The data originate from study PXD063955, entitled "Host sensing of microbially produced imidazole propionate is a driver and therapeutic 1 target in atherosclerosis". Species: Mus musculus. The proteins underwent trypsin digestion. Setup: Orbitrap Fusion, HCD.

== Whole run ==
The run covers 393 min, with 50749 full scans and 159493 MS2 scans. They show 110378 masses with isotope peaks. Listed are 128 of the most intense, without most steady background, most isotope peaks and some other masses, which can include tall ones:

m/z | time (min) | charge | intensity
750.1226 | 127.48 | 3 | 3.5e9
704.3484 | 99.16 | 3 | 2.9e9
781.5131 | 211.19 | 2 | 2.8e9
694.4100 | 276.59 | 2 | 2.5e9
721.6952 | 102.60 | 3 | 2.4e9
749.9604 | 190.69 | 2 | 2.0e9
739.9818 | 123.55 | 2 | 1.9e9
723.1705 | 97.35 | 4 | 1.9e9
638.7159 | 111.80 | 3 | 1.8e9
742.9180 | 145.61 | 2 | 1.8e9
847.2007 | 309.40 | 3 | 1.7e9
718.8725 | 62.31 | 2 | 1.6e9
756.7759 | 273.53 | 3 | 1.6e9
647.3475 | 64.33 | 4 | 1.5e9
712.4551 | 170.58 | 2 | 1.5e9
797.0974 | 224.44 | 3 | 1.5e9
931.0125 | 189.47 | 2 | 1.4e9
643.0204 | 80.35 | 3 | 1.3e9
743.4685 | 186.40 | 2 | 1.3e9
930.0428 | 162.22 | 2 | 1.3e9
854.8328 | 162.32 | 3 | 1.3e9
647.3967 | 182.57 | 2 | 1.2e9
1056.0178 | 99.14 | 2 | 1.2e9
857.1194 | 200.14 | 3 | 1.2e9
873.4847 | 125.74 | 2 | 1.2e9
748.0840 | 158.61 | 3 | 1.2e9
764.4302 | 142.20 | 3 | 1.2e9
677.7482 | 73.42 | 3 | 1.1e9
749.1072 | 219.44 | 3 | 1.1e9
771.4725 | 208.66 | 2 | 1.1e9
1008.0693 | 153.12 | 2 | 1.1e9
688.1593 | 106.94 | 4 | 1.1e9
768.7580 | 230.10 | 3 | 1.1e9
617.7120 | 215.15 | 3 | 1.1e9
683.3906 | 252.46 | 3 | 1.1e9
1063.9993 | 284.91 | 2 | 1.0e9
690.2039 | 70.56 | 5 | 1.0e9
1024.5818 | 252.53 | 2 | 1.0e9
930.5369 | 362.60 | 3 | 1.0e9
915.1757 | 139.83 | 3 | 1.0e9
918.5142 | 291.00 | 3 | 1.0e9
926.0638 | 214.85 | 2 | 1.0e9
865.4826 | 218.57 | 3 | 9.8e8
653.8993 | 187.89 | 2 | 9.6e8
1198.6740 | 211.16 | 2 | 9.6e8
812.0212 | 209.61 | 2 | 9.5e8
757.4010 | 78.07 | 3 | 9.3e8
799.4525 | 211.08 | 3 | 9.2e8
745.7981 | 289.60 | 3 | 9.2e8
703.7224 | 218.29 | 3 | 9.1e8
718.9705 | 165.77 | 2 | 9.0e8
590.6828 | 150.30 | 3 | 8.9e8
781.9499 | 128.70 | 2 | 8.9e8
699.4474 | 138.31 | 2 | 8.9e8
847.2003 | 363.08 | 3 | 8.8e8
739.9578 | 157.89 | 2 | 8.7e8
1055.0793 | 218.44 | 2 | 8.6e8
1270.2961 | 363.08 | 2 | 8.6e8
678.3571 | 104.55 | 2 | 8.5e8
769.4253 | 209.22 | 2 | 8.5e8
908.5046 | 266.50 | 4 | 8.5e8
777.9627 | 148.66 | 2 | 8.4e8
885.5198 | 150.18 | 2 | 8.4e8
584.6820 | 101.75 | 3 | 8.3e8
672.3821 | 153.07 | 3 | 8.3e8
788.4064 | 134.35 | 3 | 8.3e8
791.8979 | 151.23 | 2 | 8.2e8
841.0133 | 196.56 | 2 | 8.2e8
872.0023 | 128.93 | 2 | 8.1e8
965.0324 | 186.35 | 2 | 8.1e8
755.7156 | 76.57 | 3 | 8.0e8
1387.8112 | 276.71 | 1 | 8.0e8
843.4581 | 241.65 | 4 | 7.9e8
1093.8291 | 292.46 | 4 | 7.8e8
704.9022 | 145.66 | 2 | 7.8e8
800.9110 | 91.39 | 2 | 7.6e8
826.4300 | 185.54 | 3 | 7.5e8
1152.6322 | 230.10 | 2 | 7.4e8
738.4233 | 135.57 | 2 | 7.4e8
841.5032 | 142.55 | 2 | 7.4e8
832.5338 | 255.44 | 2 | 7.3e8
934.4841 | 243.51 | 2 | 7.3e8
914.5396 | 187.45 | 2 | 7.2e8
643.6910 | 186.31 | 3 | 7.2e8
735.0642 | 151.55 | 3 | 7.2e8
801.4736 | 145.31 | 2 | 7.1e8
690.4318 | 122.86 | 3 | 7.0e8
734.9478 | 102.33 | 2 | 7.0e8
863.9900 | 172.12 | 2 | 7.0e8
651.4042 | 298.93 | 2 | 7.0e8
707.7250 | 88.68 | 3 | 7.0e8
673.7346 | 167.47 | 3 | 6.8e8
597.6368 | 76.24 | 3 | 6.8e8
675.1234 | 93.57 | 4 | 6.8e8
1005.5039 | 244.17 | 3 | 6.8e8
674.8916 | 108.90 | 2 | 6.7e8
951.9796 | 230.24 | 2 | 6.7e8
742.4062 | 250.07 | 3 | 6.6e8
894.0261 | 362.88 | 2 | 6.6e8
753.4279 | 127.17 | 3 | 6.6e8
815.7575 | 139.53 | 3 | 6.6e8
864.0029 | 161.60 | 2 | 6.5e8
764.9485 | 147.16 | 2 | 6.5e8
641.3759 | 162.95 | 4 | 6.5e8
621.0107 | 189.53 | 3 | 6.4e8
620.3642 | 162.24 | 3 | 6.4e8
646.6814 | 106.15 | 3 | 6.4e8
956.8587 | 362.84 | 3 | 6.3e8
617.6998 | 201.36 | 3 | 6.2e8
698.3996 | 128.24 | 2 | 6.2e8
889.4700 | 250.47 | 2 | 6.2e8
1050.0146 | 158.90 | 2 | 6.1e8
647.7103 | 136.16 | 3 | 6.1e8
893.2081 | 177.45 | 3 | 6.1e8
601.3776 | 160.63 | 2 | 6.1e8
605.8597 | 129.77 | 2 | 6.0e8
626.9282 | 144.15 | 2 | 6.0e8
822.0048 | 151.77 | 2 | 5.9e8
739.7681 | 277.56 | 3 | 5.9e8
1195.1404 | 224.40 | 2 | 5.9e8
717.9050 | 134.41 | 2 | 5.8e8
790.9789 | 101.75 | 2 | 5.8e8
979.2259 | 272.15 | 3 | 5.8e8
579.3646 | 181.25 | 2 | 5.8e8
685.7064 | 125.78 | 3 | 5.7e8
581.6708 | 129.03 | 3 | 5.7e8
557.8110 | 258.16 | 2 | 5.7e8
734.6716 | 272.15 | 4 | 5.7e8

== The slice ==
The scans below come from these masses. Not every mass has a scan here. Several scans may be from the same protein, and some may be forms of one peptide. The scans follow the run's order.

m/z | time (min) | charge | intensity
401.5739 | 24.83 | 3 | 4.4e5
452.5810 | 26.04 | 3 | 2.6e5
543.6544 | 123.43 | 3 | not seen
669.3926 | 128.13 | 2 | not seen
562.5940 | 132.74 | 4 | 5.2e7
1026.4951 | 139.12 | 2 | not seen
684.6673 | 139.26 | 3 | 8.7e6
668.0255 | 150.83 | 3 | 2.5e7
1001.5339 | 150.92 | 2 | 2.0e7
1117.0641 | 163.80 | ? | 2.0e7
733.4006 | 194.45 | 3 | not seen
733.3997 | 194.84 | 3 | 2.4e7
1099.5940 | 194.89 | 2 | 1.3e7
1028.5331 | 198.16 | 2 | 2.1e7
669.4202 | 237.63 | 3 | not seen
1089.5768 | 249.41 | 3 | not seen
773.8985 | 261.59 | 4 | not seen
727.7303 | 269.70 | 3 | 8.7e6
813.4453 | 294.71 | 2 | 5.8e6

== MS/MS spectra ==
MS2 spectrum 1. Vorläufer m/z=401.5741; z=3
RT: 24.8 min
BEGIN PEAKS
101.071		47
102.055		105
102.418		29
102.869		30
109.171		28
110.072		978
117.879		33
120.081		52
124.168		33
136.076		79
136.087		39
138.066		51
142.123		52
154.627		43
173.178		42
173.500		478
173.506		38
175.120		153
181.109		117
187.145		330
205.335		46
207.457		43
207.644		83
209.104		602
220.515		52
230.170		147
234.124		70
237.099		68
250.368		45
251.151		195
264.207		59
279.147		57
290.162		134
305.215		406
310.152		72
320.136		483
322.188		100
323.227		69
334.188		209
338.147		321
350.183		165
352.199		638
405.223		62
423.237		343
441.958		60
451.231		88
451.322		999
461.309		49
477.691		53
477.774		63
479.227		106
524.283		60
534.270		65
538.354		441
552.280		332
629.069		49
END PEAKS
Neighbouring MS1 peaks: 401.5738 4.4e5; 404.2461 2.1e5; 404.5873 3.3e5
Peptide candidates:
1) TIHAELSK[TMTpro] [confident, 99%]
Annotated peaks: 102.055 = E immonium | 110.072 = H immonium | 181.109 = HA-28 internal | 187.145 = a2 | 209.104 = HA internal | 251.151 = IH internal | 305.215 = cleaved tag | 320.136 = HAE-18 internal | 322.188 = IHA internal | 334.188 = b3-18 | 338.147 = HAE internal | 352.199 = b3 | 405.223 = b4-18 | 423.237 = b4 | 451.231 = IHAE internal | 451.322 = y1 | 524.283 = a5 | 534.270 = b5-18 | 538.354 = y2 | 552.280 = b5

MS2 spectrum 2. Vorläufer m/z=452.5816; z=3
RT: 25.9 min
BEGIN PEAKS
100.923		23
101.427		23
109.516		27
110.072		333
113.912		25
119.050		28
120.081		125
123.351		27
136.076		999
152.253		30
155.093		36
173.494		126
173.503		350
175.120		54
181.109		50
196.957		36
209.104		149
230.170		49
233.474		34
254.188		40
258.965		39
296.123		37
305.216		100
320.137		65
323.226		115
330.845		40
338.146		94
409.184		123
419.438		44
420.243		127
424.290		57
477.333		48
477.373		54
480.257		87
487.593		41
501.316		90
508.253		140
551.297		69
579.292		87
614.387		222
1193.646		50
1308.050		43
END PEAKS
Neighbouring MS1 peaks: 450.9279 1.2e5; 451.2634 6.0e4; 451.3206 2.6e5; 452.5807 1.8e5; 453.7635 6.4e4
Peptide candidates:
1) HAEAVAYYK[TMTpro] [confident, 99%]
Annotated peaks: 110.072 = H immonium | 136.076 = Y immonium | 181.109 = a2 | 209.104 = b2 | 305.216 = cleaved tag | 320.137 = b3-18 | 338.146 = b3 | 409.184 = b4 | 480.257 = a5 | 508.253 = b5 | 551.297 = a6 | 579.292 = b6 | 614.387 = y2

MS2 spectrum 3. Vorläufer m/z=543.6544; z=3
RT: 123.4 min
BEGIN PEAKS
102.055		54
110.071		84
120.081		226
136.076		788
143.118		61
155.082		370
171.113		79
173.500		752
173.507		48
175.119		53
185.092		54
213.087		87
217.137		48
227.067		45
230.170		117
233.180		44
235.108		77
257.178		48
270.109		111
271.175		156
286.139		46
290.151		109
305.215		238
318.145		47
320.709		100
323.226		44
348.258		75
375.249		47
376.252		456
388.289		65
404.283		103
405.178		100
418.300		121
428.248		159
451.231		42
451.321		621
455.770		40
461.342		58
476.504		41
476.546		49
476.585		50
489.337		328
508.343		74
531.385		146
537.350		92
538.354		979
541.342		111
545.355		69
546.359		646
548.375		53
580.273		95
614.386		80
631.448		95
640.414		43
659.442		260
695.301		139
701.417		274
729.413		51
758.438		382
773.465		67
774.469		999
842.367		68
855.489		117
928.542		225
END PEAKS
Peptide candidates:
1) [TMTpro]-AIGIDPGYSK[TMTpro] [confident, 99%]
Annotated peaks: 136.076 = Y immonium | 143.118 = IG-28 internal | 155.082 = PG internal | 171.113 = IG internal | 185.092 = DP-28 internal | 213.087 = DP internal | 270.109 = DPG internal | 286.139 = GID internal | 305.215 = cleaved tag | 318.145 = PGY internal | 348.258 = a1 | 376.252 = b1 | 405.178 = PGYS internal | 428.248 = y5^2+ | 451.321 = y1 | 461.342 = a2 | 489.337 = b2 | 538.354 = y2 | 546.359 = b3 | 631.448 = a4 | 659.442 = b4 | 701.417 = y3 | 758.438 = y4 | 774.469 = b5 | 855.489 = y5 | 928.542 = b7

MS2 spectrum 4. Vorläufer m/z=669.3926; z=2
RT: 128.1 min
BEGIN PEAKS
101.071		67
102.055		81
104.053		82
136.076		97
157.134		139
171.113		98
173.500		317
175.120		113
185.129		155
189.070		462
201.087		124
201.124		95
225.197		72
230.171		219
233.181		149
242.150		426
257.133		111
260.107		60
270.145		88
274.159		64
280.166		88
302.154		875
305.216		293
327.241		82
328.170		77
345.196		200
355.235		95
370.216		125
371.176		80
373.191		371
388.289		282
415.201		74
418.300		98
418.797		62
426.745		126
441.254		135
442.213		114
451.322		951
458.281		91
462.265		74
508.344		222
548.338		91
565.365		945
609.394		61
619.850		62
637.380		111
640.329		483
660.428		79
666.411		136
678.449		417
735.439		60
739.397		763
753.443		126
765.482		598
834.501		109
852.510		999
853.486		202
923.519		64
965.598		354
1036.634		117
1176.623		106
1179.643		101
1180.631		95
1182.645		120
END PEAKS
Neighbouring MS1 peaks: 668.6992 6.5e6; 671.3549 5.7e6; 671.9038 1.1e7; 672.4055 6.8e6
Peptide candidates:
1) MGLALSSLNK[TMTpro] [confident, 99%]
Annotated peaks: 104.053 = M immonium | 157.134 = LA-28 internal | 171.113 = GL internal | 185.129 = LA internal | 189.070 = b2 | 201.124 = LS internal | 242.150 = GLA internal | 274.159 = a3 | 302.154 = b3 | 305.216 = cleaved tag | 345.196 = a4 | 355.235 = GLAL internal | 373.191 = b4 | 451.322 = y1 | 548.338 = y2-17 | 565.365 = y2 | 678.449 = y3 | 765.482 = y4 | 834.501 = y5-18 | 852.510 = y5 | 965.598 = y6 | 1036.634 = y7

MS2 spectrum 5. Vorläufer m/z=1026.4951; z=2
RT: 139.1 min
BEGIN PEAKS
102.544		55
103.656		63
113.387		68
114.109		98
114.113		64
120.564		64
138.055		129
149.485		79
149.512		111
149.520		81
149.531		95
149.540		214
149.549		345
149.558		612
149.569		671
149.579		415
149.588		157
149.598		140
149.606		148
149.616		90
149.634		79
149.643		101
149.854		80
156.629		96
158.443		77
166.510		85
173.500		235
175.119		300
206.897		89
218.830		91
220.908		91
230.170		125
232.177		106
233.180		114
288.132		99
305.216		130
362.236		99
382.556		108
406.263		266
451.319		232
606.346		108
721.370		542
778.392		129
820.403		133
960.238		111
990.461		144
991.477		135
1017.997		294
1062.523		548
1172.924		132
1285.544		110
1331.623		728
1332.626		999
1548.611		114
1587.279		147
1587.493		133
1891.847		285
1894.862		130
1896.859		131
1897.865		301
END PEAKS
Peptide candidates:
1) [TMTpro]-TAEDGPDLEMLSGQER [fairly confident, 90%]
Annotated peaks: 175.119 = y1 | 305.216 = cleaved tag | 406.263 = b1 | 606.346 = b3 | 721.370 = b4 | 778.392 = b5 | 820.403 = y7 | 990.461 = b7 | 1017.997 = p-17^2+ | 1062.523 = y9 | 1331.623 = y12 | 1332.626 = y12 M+1

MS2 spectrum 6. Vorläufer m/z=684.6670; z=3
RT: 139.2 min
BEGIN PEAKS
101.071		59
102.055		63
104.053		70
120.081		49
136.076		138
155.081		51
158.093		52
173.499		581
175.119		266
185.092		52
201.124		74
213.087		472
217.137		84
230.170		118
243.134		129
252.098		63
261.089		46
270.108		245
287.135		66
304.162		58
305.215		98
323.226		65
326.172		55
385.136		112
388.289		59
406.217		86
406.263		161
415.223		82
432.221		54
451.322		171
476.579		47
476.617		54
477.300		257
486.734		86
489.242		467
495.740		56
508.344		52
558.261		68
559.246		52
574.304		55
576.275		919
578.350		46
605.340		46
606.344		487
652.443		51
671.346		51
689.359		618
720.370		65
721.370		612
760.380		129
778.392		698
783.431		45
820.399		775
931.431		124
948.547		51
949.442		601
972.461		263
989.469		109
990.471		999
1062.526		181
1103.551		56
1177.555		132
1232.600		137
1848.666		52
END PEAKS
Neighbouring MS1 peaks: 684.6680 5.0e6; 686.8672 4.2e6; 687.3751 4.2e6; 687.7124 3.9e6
The same neutral mass as scan 5, in a different charge state and at about the same time. Shared peaks include scan 5's b1, b3, b4, b5, b7, y1, y7 and y9.
Peptide candidates:
1) [TMTpro]-TAEDGPDLEMLSGQER [confident, 99%]
Annotated peaks: 101.071 = Q immonium | 102.055 = E immonium | 104.053 = M immonium | 155.081 = GP internal | 158.093 = y1-17 | 175.119 = y1 | 185.092 = PD-28 internal | 201.124 = LS internal | 213.087 = PD internal | 243.134 = LE internal | 261.089 = EM internal | 270.108 = DGP internal | 287.135 = y2-17 | 304.162 = y2 | 305.215 = cleaved tag | 326.172 = PDL internal | 385.136 = DGPD internal | 406.263 = b1 | 432.221 = y3 | 477.300 = b2 | 489.242 = y4 | 558.261 = y5-18 | 559.246 = y5-17 | 576.275 = y5 | 578.350 = a3 | 606.344 = b3 | 671.346 = y6-18 | 689.359 = y6 | 721.370 = b4 | 760.380 = b5-18 | 778.392 = b5 | 820.399 = y7 | 931.431 = y8-18 | 949.442 = y8 | 972.461 = b7-18 | 990.471 = b7 | 1062.526 = y9 | 1103.551 = b8 | 1177.555 = y10 | 1232.600 = b9

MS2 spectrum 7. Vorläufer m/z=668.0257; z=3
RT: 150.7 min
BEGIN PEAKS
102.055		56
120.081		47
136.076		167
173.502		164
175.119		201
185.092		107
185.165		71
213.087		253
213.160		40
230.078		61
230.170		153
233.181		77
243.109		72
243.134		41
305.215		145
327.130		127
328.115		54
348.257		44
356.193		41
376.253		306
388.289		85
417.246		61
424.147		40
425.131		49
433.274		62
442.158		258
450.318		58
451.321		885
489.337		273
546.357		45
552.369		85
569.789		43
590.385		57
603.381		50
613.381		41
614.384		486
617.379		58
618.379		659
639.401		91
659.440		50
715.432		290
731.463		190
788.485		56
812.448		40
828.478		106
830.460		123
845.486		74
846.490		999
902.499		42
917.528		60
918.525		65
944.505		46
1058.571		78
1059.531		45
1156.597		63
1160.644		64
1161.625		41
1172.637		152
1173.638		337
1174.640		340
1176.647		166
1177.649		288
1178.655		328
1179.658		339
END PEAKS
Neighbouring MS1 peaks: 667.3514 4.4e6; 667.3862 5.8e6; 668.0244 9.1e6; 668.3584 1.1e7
Peptide candidates:
1) [TMTpro]-ALELDPDNDTYK[TMTpro] [confident, 99%]
Annotated peaks: 102.055 = E immonium | 136.076 = Y immonium | 185.092 = DP-28 internal | 213.087 = DP internal | 230.078 = DN internal | 243.134 = LE internal | 305.215 = cleaved tag | 327.130 = PDN internal | 328.115 = DPD internal | 348.257 = a1 | 376.253 = b1 | 442.158 = DPDN internal | 451.321 = y1 | 489.337 = b2 | 569.789 = y7-18^2+ | 590.385 = a3 | 614.384 = y2 | 618.379 = b3 | 715.432 = y3 | 731.463 = b4 | 812.448 = y4-18 | 828.478 = b5-18 | 830.460 = y4 | 846.490 = b5 | 944.505 = y5 | 1058.571 = b7 | 1059.531 = y6

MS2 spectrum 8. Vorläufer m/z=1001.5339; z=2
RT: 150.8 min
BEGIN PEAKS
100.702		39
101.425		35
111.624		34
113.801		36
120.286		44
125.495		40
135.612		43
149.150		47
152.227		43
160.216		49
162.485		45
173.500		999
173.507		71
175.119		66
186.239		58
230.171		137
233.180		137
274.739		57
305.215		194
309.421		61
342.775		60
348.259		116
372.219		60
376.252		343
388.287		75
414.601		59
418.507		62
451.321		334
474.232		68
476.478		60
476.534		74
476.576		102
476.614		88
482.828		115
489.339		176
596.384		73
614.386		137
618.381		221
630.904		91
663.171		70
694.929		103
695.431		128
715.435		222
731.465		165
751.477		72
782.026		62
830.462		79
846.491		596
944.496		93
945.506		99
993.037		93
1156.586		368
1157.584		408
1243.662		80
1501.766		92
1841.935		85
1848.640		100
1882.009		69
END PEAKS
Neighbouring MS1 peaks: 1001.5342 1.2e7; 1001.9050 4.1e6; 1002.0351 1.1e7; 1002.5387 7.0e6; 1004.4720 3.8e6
Same neutral mass as scan 7, at another charge and at about the same time. Recurring here: scan 7's b3, b4, b5, y1, y2, y3, y4 and y5.
Peptide candidates:
1) [TMTpro]-ALELDPDNDTYK[TMTpro] [confident, 99%]
Annotated peaks: 305.215 = cleaved tag | 348.259 = a1 | 376.252 = b1 | 451.321 = y1 | 489.339 = b2 | 614.386 = y2 | 618.381 = b3 | 715.435 = y3 | 731.465 = b4 | 830.462 = y4 | 846.491 = b5 | 944.496 = y5 | 945.506 = y5 M+1 | 1156.586 = y7 | 1157.584 = y7 M+1

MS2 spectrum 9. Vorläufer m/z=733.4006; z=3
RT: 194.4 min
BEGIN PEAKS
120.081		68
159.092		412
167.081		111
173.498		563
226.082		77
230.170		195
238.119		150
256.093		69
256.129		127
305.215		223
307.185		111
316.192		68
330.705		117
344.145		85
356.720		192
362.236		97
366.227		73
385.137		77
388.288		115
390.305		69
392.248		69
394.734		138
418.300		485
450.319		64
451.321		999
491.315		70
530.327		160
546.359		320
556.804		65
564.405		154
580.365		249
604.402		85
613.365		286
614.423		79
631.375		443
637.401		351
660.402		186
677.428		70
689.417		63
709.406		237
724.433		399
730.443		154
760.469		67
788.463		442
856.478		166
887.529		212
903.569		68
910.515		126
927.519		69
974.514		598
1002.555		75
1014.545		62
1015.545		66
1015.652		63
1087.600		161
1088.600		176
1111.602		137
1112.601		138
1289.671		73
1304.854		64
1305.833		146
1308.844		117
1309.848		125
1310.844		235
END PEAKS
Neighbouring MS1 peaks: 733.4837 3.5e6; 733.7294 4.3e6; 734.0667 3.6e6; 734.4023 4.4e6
Peptide candidates:
1) [TMTpro]-GPATVEDLPSAFEEK[TMTpro] [confident, 99%]
Annotated peaks: 120.081 = F immonium | 238.119 = PSA-18 internal | 256.129 = PSA internal | 305.215 = cleaved tag | 344.145 = VED internal | 362.236 = b1 | 451.321 = y1 | 530.327 = b3 | 580.365 = y2 | 613.365 = b4-18 | 631.375 = b4 | 709.406 = y3 | 730.443 = b5 | 856.478 = y4 | 927.519 = y5 | 974.514 = b7 | 1014.545 = y6 | 1015.545 = y6 M+1 | 1087.600 = b8 | 1088.600 = b8 M+1 | 1111.602 = y7 | 1112.601 = y7 M+1

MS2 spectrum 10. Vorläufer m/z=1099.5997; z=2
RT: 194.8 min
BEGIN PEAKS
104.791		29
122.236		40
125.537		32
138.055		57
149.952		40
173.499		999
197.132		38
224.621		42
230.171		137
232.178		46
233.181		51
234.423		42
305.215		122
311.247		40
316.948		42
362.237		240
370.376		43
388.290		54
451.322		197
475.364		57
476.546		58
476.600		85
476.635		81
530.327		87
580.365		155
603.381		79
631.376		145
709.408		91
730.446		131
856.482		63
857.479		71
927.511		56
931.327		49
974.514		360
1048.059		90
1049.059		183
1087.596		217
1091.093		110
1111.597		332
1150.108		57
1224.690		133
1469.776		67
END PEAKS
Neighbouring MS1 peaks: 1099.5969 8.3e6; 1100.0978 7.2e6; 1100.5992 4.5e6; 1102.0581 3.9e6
The same neutral mass as scan 9, in a different charge state and at about the same time. Shared peaks include that scan's b7, b8, y1, y2, y3, y4, y5 and y7.
Peptide candidates:
1) [TMTpro]-GPATVEDLPSAFEEK[TMTpro] [confident, 99%]
Annotated peaks: 305.215 = cleaved tag | 362.237 = b1 | 451.322 = y1 | 530.327 = b3 | 580.365 = y2 | 603.381 = a4 | 631.376 = b4 | 709.408 = y3 | 730.446 = b5 | 856.482 = y4 | 927.511 = y5 | 974.514 = b7 | 1087.596 = b8 | 1091.093 = p-17^2+ | 1111.597 = y7 | 1224.690 = y8

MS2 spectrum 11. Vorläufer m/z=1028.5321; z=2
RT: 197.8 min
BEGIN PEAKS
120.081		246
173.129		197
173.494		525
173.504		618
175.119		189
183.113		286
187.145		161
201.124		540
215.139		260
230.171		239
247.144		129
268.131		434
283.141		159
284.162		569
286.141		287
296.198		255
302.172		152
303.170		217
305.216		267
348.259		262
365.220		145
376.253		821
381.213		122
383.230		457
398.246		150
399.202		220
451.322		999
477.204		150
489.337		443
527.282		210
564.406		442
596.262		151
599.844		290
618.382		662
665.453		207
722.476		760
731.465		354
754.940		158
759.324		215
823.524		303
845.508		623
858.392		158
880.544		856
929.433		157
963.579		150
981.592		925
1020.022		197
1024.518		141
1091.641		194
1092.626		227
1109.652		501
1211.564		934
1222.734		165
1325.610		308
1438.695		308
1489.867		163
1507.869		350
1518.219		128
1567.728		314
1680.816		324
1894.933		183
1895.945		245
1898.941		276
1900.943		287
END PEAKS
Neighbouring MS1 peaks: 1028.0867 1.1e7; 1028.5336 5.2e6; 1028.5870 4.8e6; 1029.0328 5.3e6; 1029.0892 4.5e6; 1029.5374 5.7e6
Peptide candidates:
1) [TMTpro]-AIELNPANAVYFC[Carbamidomethyl]NR [confident, 99%]
Annotated peaks: 120.081 = F immonium | 175.119 = y1 | 283.141 = NPA internal | 305.216 = cleaved tag | 348.259 = a1 | 376.253 = b1 | 489.337 = b2 | 596.262 = y4 | 618.382 = b3 | 731.465 = b4 | 759.324 = y5 | 845.508 = b5 | 858.392 = y6 | 929.433 = y7 | 1020.022 = p-17^2+ | 1211.564 = y10 | 1325.610 = y11 | 1438.695 = y12 | 1567.728 = y13 | 1680.816 = y14

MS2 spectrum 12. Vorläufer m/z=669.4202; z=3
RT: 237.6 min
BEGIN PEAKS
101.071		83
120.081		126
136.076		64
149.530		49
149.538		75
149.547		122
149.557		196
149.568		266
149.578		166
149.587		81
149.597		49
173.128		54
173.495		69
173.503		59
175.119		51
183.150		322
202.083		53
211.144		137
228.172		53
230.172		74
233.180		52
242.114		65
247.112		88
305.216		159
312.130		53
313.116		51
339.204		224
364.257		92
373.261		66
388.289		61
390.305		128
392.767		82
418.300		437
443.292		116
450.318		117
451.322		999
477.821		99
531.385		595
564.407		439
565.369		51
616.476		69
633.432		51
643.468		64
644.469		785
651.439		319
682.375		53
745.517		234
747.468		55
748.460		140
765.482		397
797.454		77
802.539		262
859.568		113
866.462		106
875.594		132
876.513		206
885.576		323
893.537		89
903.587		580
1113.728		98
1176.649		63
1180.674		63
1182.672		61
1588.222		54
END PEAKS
Peptide candidates:
1) [TMTpro]-LLITGTPLQNSLK[TMTpro] [confident, 99%]
Annotated peaks: 101.071 = Q immonium | 183.150 = PL-28 internal | 202.083 = NS internal | 211.144 = PL internal | 305.216 = cleaved tag | 339.204 = PLQ internal | 390.305 = a1 | 418.300 = b1 | 451.322 = y1 | 531.385 = b2 | 564.407 = y2 | 616.476 = a3 | 633.432 = y3-18 | 644.469 = b3 | 651.439 = y3 | 745.517 = b4 | 747.468 = y4-18 | 748.460 = y4-17 | 765.482 = y4 | 802.539 = b5 | 875.594 = a6 | 876.513 = y5-17 | 885.576 = b6-18 | 893.537 = y5 | 903.587 = b6 | 1113.728 = b8

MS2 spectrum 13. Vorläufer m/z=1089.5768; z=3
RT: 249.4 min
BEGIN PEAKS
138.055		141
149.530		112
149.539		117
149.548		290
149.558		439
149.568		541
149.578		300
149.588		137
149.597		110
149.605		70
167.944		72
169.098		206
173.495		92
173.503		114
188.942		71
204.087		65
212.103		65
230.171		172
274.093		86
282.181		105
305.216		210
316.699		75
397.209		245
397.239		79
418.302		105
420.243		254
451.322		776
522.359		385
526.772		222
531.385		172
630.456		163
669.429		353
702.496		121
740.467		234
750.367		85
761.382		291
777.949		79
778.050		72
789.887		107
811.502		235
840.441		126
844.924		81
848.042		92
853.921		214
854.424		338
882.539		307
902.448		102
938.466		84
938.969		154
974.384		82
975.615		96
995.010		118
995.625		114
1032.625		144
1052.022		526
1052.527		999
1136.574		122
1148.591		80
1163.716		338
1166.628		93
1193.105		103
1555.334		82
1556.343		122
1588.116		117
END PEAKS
Peptide candidates:
1) [TMTpro]-DYTRPDLPSGDGQPALDPAIAAAFAK[TMTpro] isolated at M+1 [tentative, 55%]
2) [TMTpro]-DYTRPDLPSGDGQ[Deamidated]PALDPAIAAAFAK[TMTpro] [doubtful, 15%]
Annotated peaks for the leading candidate: 169.098 = PA internal | 282.181 = PAL internal | 305.216 = cleaved tag | 397.209 = PALD internal | 420.243 = b1 | 451.322 = y1 | 522.359 = y2 | 526.772 = b6^2+ | 669.429 = y3 | 740.467 = y4 | 761.382 = b11^2+ | 789.887 = b12^2+ | 811.502 = y5 | 844.924 = b13-18^2+ | 853.921 = b13^2+ | 854.424 = b13^2+ M+1 | 882.539 = y6 | 902.448 = b14^2+ | 995.625 = y7 | 1052.022 = b17^2+ | 1052.527 = b17^2+ M+1 | 1148.591 = b7-17 | 1163.716 = y9

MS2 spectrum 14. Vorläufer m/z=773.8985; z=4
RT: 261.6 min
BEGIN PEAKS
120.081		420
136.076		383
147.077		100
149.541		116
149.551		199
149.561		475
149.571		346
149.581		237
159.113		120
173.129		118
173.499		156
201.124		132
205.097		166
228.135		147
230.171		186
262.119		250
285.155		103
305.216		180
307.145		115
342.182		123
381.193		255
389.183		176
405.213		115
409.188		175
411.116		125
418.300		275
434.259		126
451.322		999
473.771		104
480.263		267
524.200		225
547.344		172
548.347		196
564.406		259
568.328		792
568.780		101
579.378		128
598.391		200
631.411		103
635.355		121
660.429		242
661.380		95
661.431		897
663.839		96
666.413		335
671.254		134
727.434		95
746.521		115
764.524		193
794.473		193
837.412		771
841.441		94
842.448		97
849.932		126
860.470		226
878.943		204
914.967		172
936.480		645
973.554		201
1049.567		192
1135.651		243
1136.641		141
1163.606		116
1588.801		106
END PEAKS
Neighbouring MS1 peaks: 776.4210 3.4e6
Peptide candidates:
1) [TMTpro]-LGC[Carbamidomethyl]SDVINYSGNLMEPPFQSQK[TMTpro] [confident, 99%]
Annotated peaks: 120.081 = F immonium | 136.076 = Y immonium | 285.155 = GNL internal | 305.216 = cleaved tag | 342.182 = PPF internal | 418.300 = b1 | 451.322 = y1 | 568.328 = y7^2+ | 579.378 = y2 | 635.355 = b3 | 666.413 = y3 | 794.473 = y4 | 837.412 = b5 | 936.480 = b6 | 1049.567 = b7 | 1135.651 = y7 | 1163.606 = b8

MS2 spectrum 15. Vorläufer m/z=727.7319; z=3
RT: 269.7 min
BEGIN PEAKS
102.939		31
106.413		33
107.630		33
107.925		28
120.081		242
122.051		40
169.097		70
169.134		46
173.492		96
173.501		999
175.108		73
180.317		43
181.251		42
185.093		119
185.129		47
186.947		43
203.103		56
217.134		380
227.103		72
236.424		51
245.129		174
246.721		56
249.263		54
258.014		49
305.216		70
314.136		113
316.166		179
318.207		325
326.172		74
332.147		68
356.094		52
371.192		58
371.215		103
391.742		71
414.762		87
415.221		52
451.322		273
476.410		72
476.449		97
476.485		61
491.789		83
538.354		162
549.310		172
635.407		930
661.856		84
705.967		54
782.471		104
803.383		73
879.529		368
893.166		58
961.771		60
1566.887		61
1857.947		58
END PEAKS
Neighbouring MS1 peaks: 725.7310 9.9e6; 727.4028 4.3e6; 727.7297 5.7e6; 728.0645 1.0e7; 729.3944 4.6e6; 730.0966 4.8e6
Peptide candidates:
1) TTELATADPFALAPFPSK[TMTpro] [fairly confident, 90%]
Annotated peaks: 120.081 = F immonium | 169.097 = AP internal | 175.108 = a2 | 185.093 = b2-18 | 185.129 = LA internal | 203.103 = b2 | 217.134 = PF-28 internal | 245.129 = PF internal | 305.216 = cleaved tag | 314.136 = b3-18 | 316.166 = PFA internal | 318.207 = y3^2+ | 332.147 = b3 | 391.742 = y4^2+ | 415.221 = TELA internal | 451.322 = y1 | 538.354 = y2 | 635.407 = y3 | 782.471 = y4 | 803.383 = b8 | 879.529 = y5

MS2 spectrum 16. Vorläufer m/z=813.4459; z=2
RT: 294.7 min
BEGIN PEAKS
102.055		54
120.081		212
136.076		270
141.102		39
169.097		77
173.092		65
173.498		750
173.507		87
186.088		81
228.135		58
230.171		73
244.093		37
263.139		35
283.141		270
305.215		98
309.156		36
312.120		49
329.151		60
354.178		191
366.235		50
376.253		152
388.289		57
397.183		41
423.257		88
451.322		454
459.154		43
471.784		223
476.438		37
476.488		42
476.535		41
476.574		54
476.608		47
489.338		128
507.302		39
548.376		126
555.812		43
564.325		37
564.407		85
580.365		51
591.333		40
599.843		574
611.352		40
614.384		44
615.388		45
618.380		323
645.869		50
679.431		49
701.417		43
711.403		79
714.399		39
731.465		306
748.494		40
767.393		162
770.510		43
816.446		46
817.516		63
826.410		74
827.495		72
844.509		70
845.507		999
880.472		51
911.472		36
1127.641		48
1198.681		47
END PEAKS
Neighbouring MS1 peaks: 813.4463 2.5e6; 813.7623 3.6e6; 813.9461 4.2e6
Compared with scan 11, the neutral mass is about 430.17 Da lighter. The peaks in common include scan 11's b1, b2, b3, b4 and b5. Moved by the same mass: scan 11's y5 to 329.151 (y2 here).
Peptide candidates:
1) [TMTpro]-AIELNPANAVYF [confident, 99%]
Annotated peaks: 102.055 = E immonium | 120.081 = F immonium | 136.076 = Y immonium | 283.141 = NPA internal | 305.215 = cleaved tag | 329.151 = y2 | 354.178 = PANA internal | 376.253 = b1 | 397.183 = NPAN internal | 489.338 = b2 | 618.380 = b3 | 731.465 = b4 | 817.516 = a5 | 827.495 = b5-18 | 845.507 = b5 | 1127.641 = b8 | 1198.681 = b9

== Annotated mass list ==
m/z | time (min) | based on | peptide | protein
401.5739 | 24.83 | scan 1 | TIHAELSK[TMTpro] | Fkbp8
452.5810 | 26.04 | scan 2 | HAEAVAYYK[TMTpro] | Sgta
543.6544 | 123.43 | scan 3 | [TMTpro]-AIGIDPGYSK[TMTpro] | Sgta
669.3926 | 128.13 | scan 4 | MGLALSSLNK[TMTpro] | Sgta
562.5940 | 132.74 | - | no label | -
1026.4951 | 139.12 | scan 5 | [TMTpro]-TAEDGPDLEMLSGQER | Fkbp8
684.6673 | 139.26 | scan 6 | [TMTpro]-TAEDGPDLEMLSGQER | Fkbp8
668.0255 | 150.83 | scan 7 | [TMTpro]-ALELDPDNDTYK[TMTpro] | Sgta
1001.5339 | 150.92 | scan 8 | [TMTpro]-ALELDPDNDTYK[TMTpro] | Sgta
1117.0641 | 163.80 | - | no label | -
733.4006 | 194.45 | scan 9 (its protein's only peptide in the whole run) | [TMTpro]-GPATVEDLPSAFEEK[TMTpro] | Gipc1 (rests on one peptide)
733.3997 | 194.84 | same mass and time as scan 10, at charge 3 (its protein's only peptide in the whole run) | [TMTpro]-GPATVEDLPSAFEEK[TMTpro] | Gipc1 (rests on one peptide)
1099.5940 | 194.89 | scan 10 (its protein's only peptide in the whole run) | [TMTpro]-GPATVEDLPSAFEEK[TMTpro] | Gipc1 (rests on one peptide)
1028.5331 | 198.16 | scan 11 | [TMTpro]-AIELNPANAVYFC[Carbamidomethyl]NR | Sgta
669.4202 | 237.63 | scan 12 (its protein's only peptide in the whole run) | [TMTpro]-LLITGTPLQNSLK[TMTpro] | Chd1 (or a close relative) (rests on one peptide)
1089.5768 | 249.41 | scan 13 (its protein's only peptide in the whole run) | [TMTpro]-DYTRPDLPSGDGQPALDPAIAAAFAK[TMTpro] isolated at M+1 (uncertain) | Ptbp2, if the peptide is right (rests on one peptide)
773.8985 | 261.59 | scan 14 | [TMTpro]-LGC[Carbamidomethyl]SDVINYSGNLMEPPFQSQK[TMTpro] | Txndc9
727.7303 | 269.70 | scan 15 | TTELATADPFALAPFPSK[TMTpro] | Aak1
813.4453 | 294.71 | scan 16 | [TMTpro]-AIELNPANAVYF | Sgta

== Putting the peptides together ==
- Scans 1, 5 and 6: 2 peptides of Peptidyl-prolyl cis-trans isomerase FKBP8 (Fkbp8, O35465). These scans cover residues 192-207 and 331-338 of its 402 residues.
- Scans 2, 3, 4, 7, 8, 11 and 16: 6 peptides of Small glutamine-rich tetratricopeptide repeat-containing protein alpha (Sgta, Q8BJU0). These scans cover residues 118-132, 152-161, 166-184 and 186-197 of its 315 residues.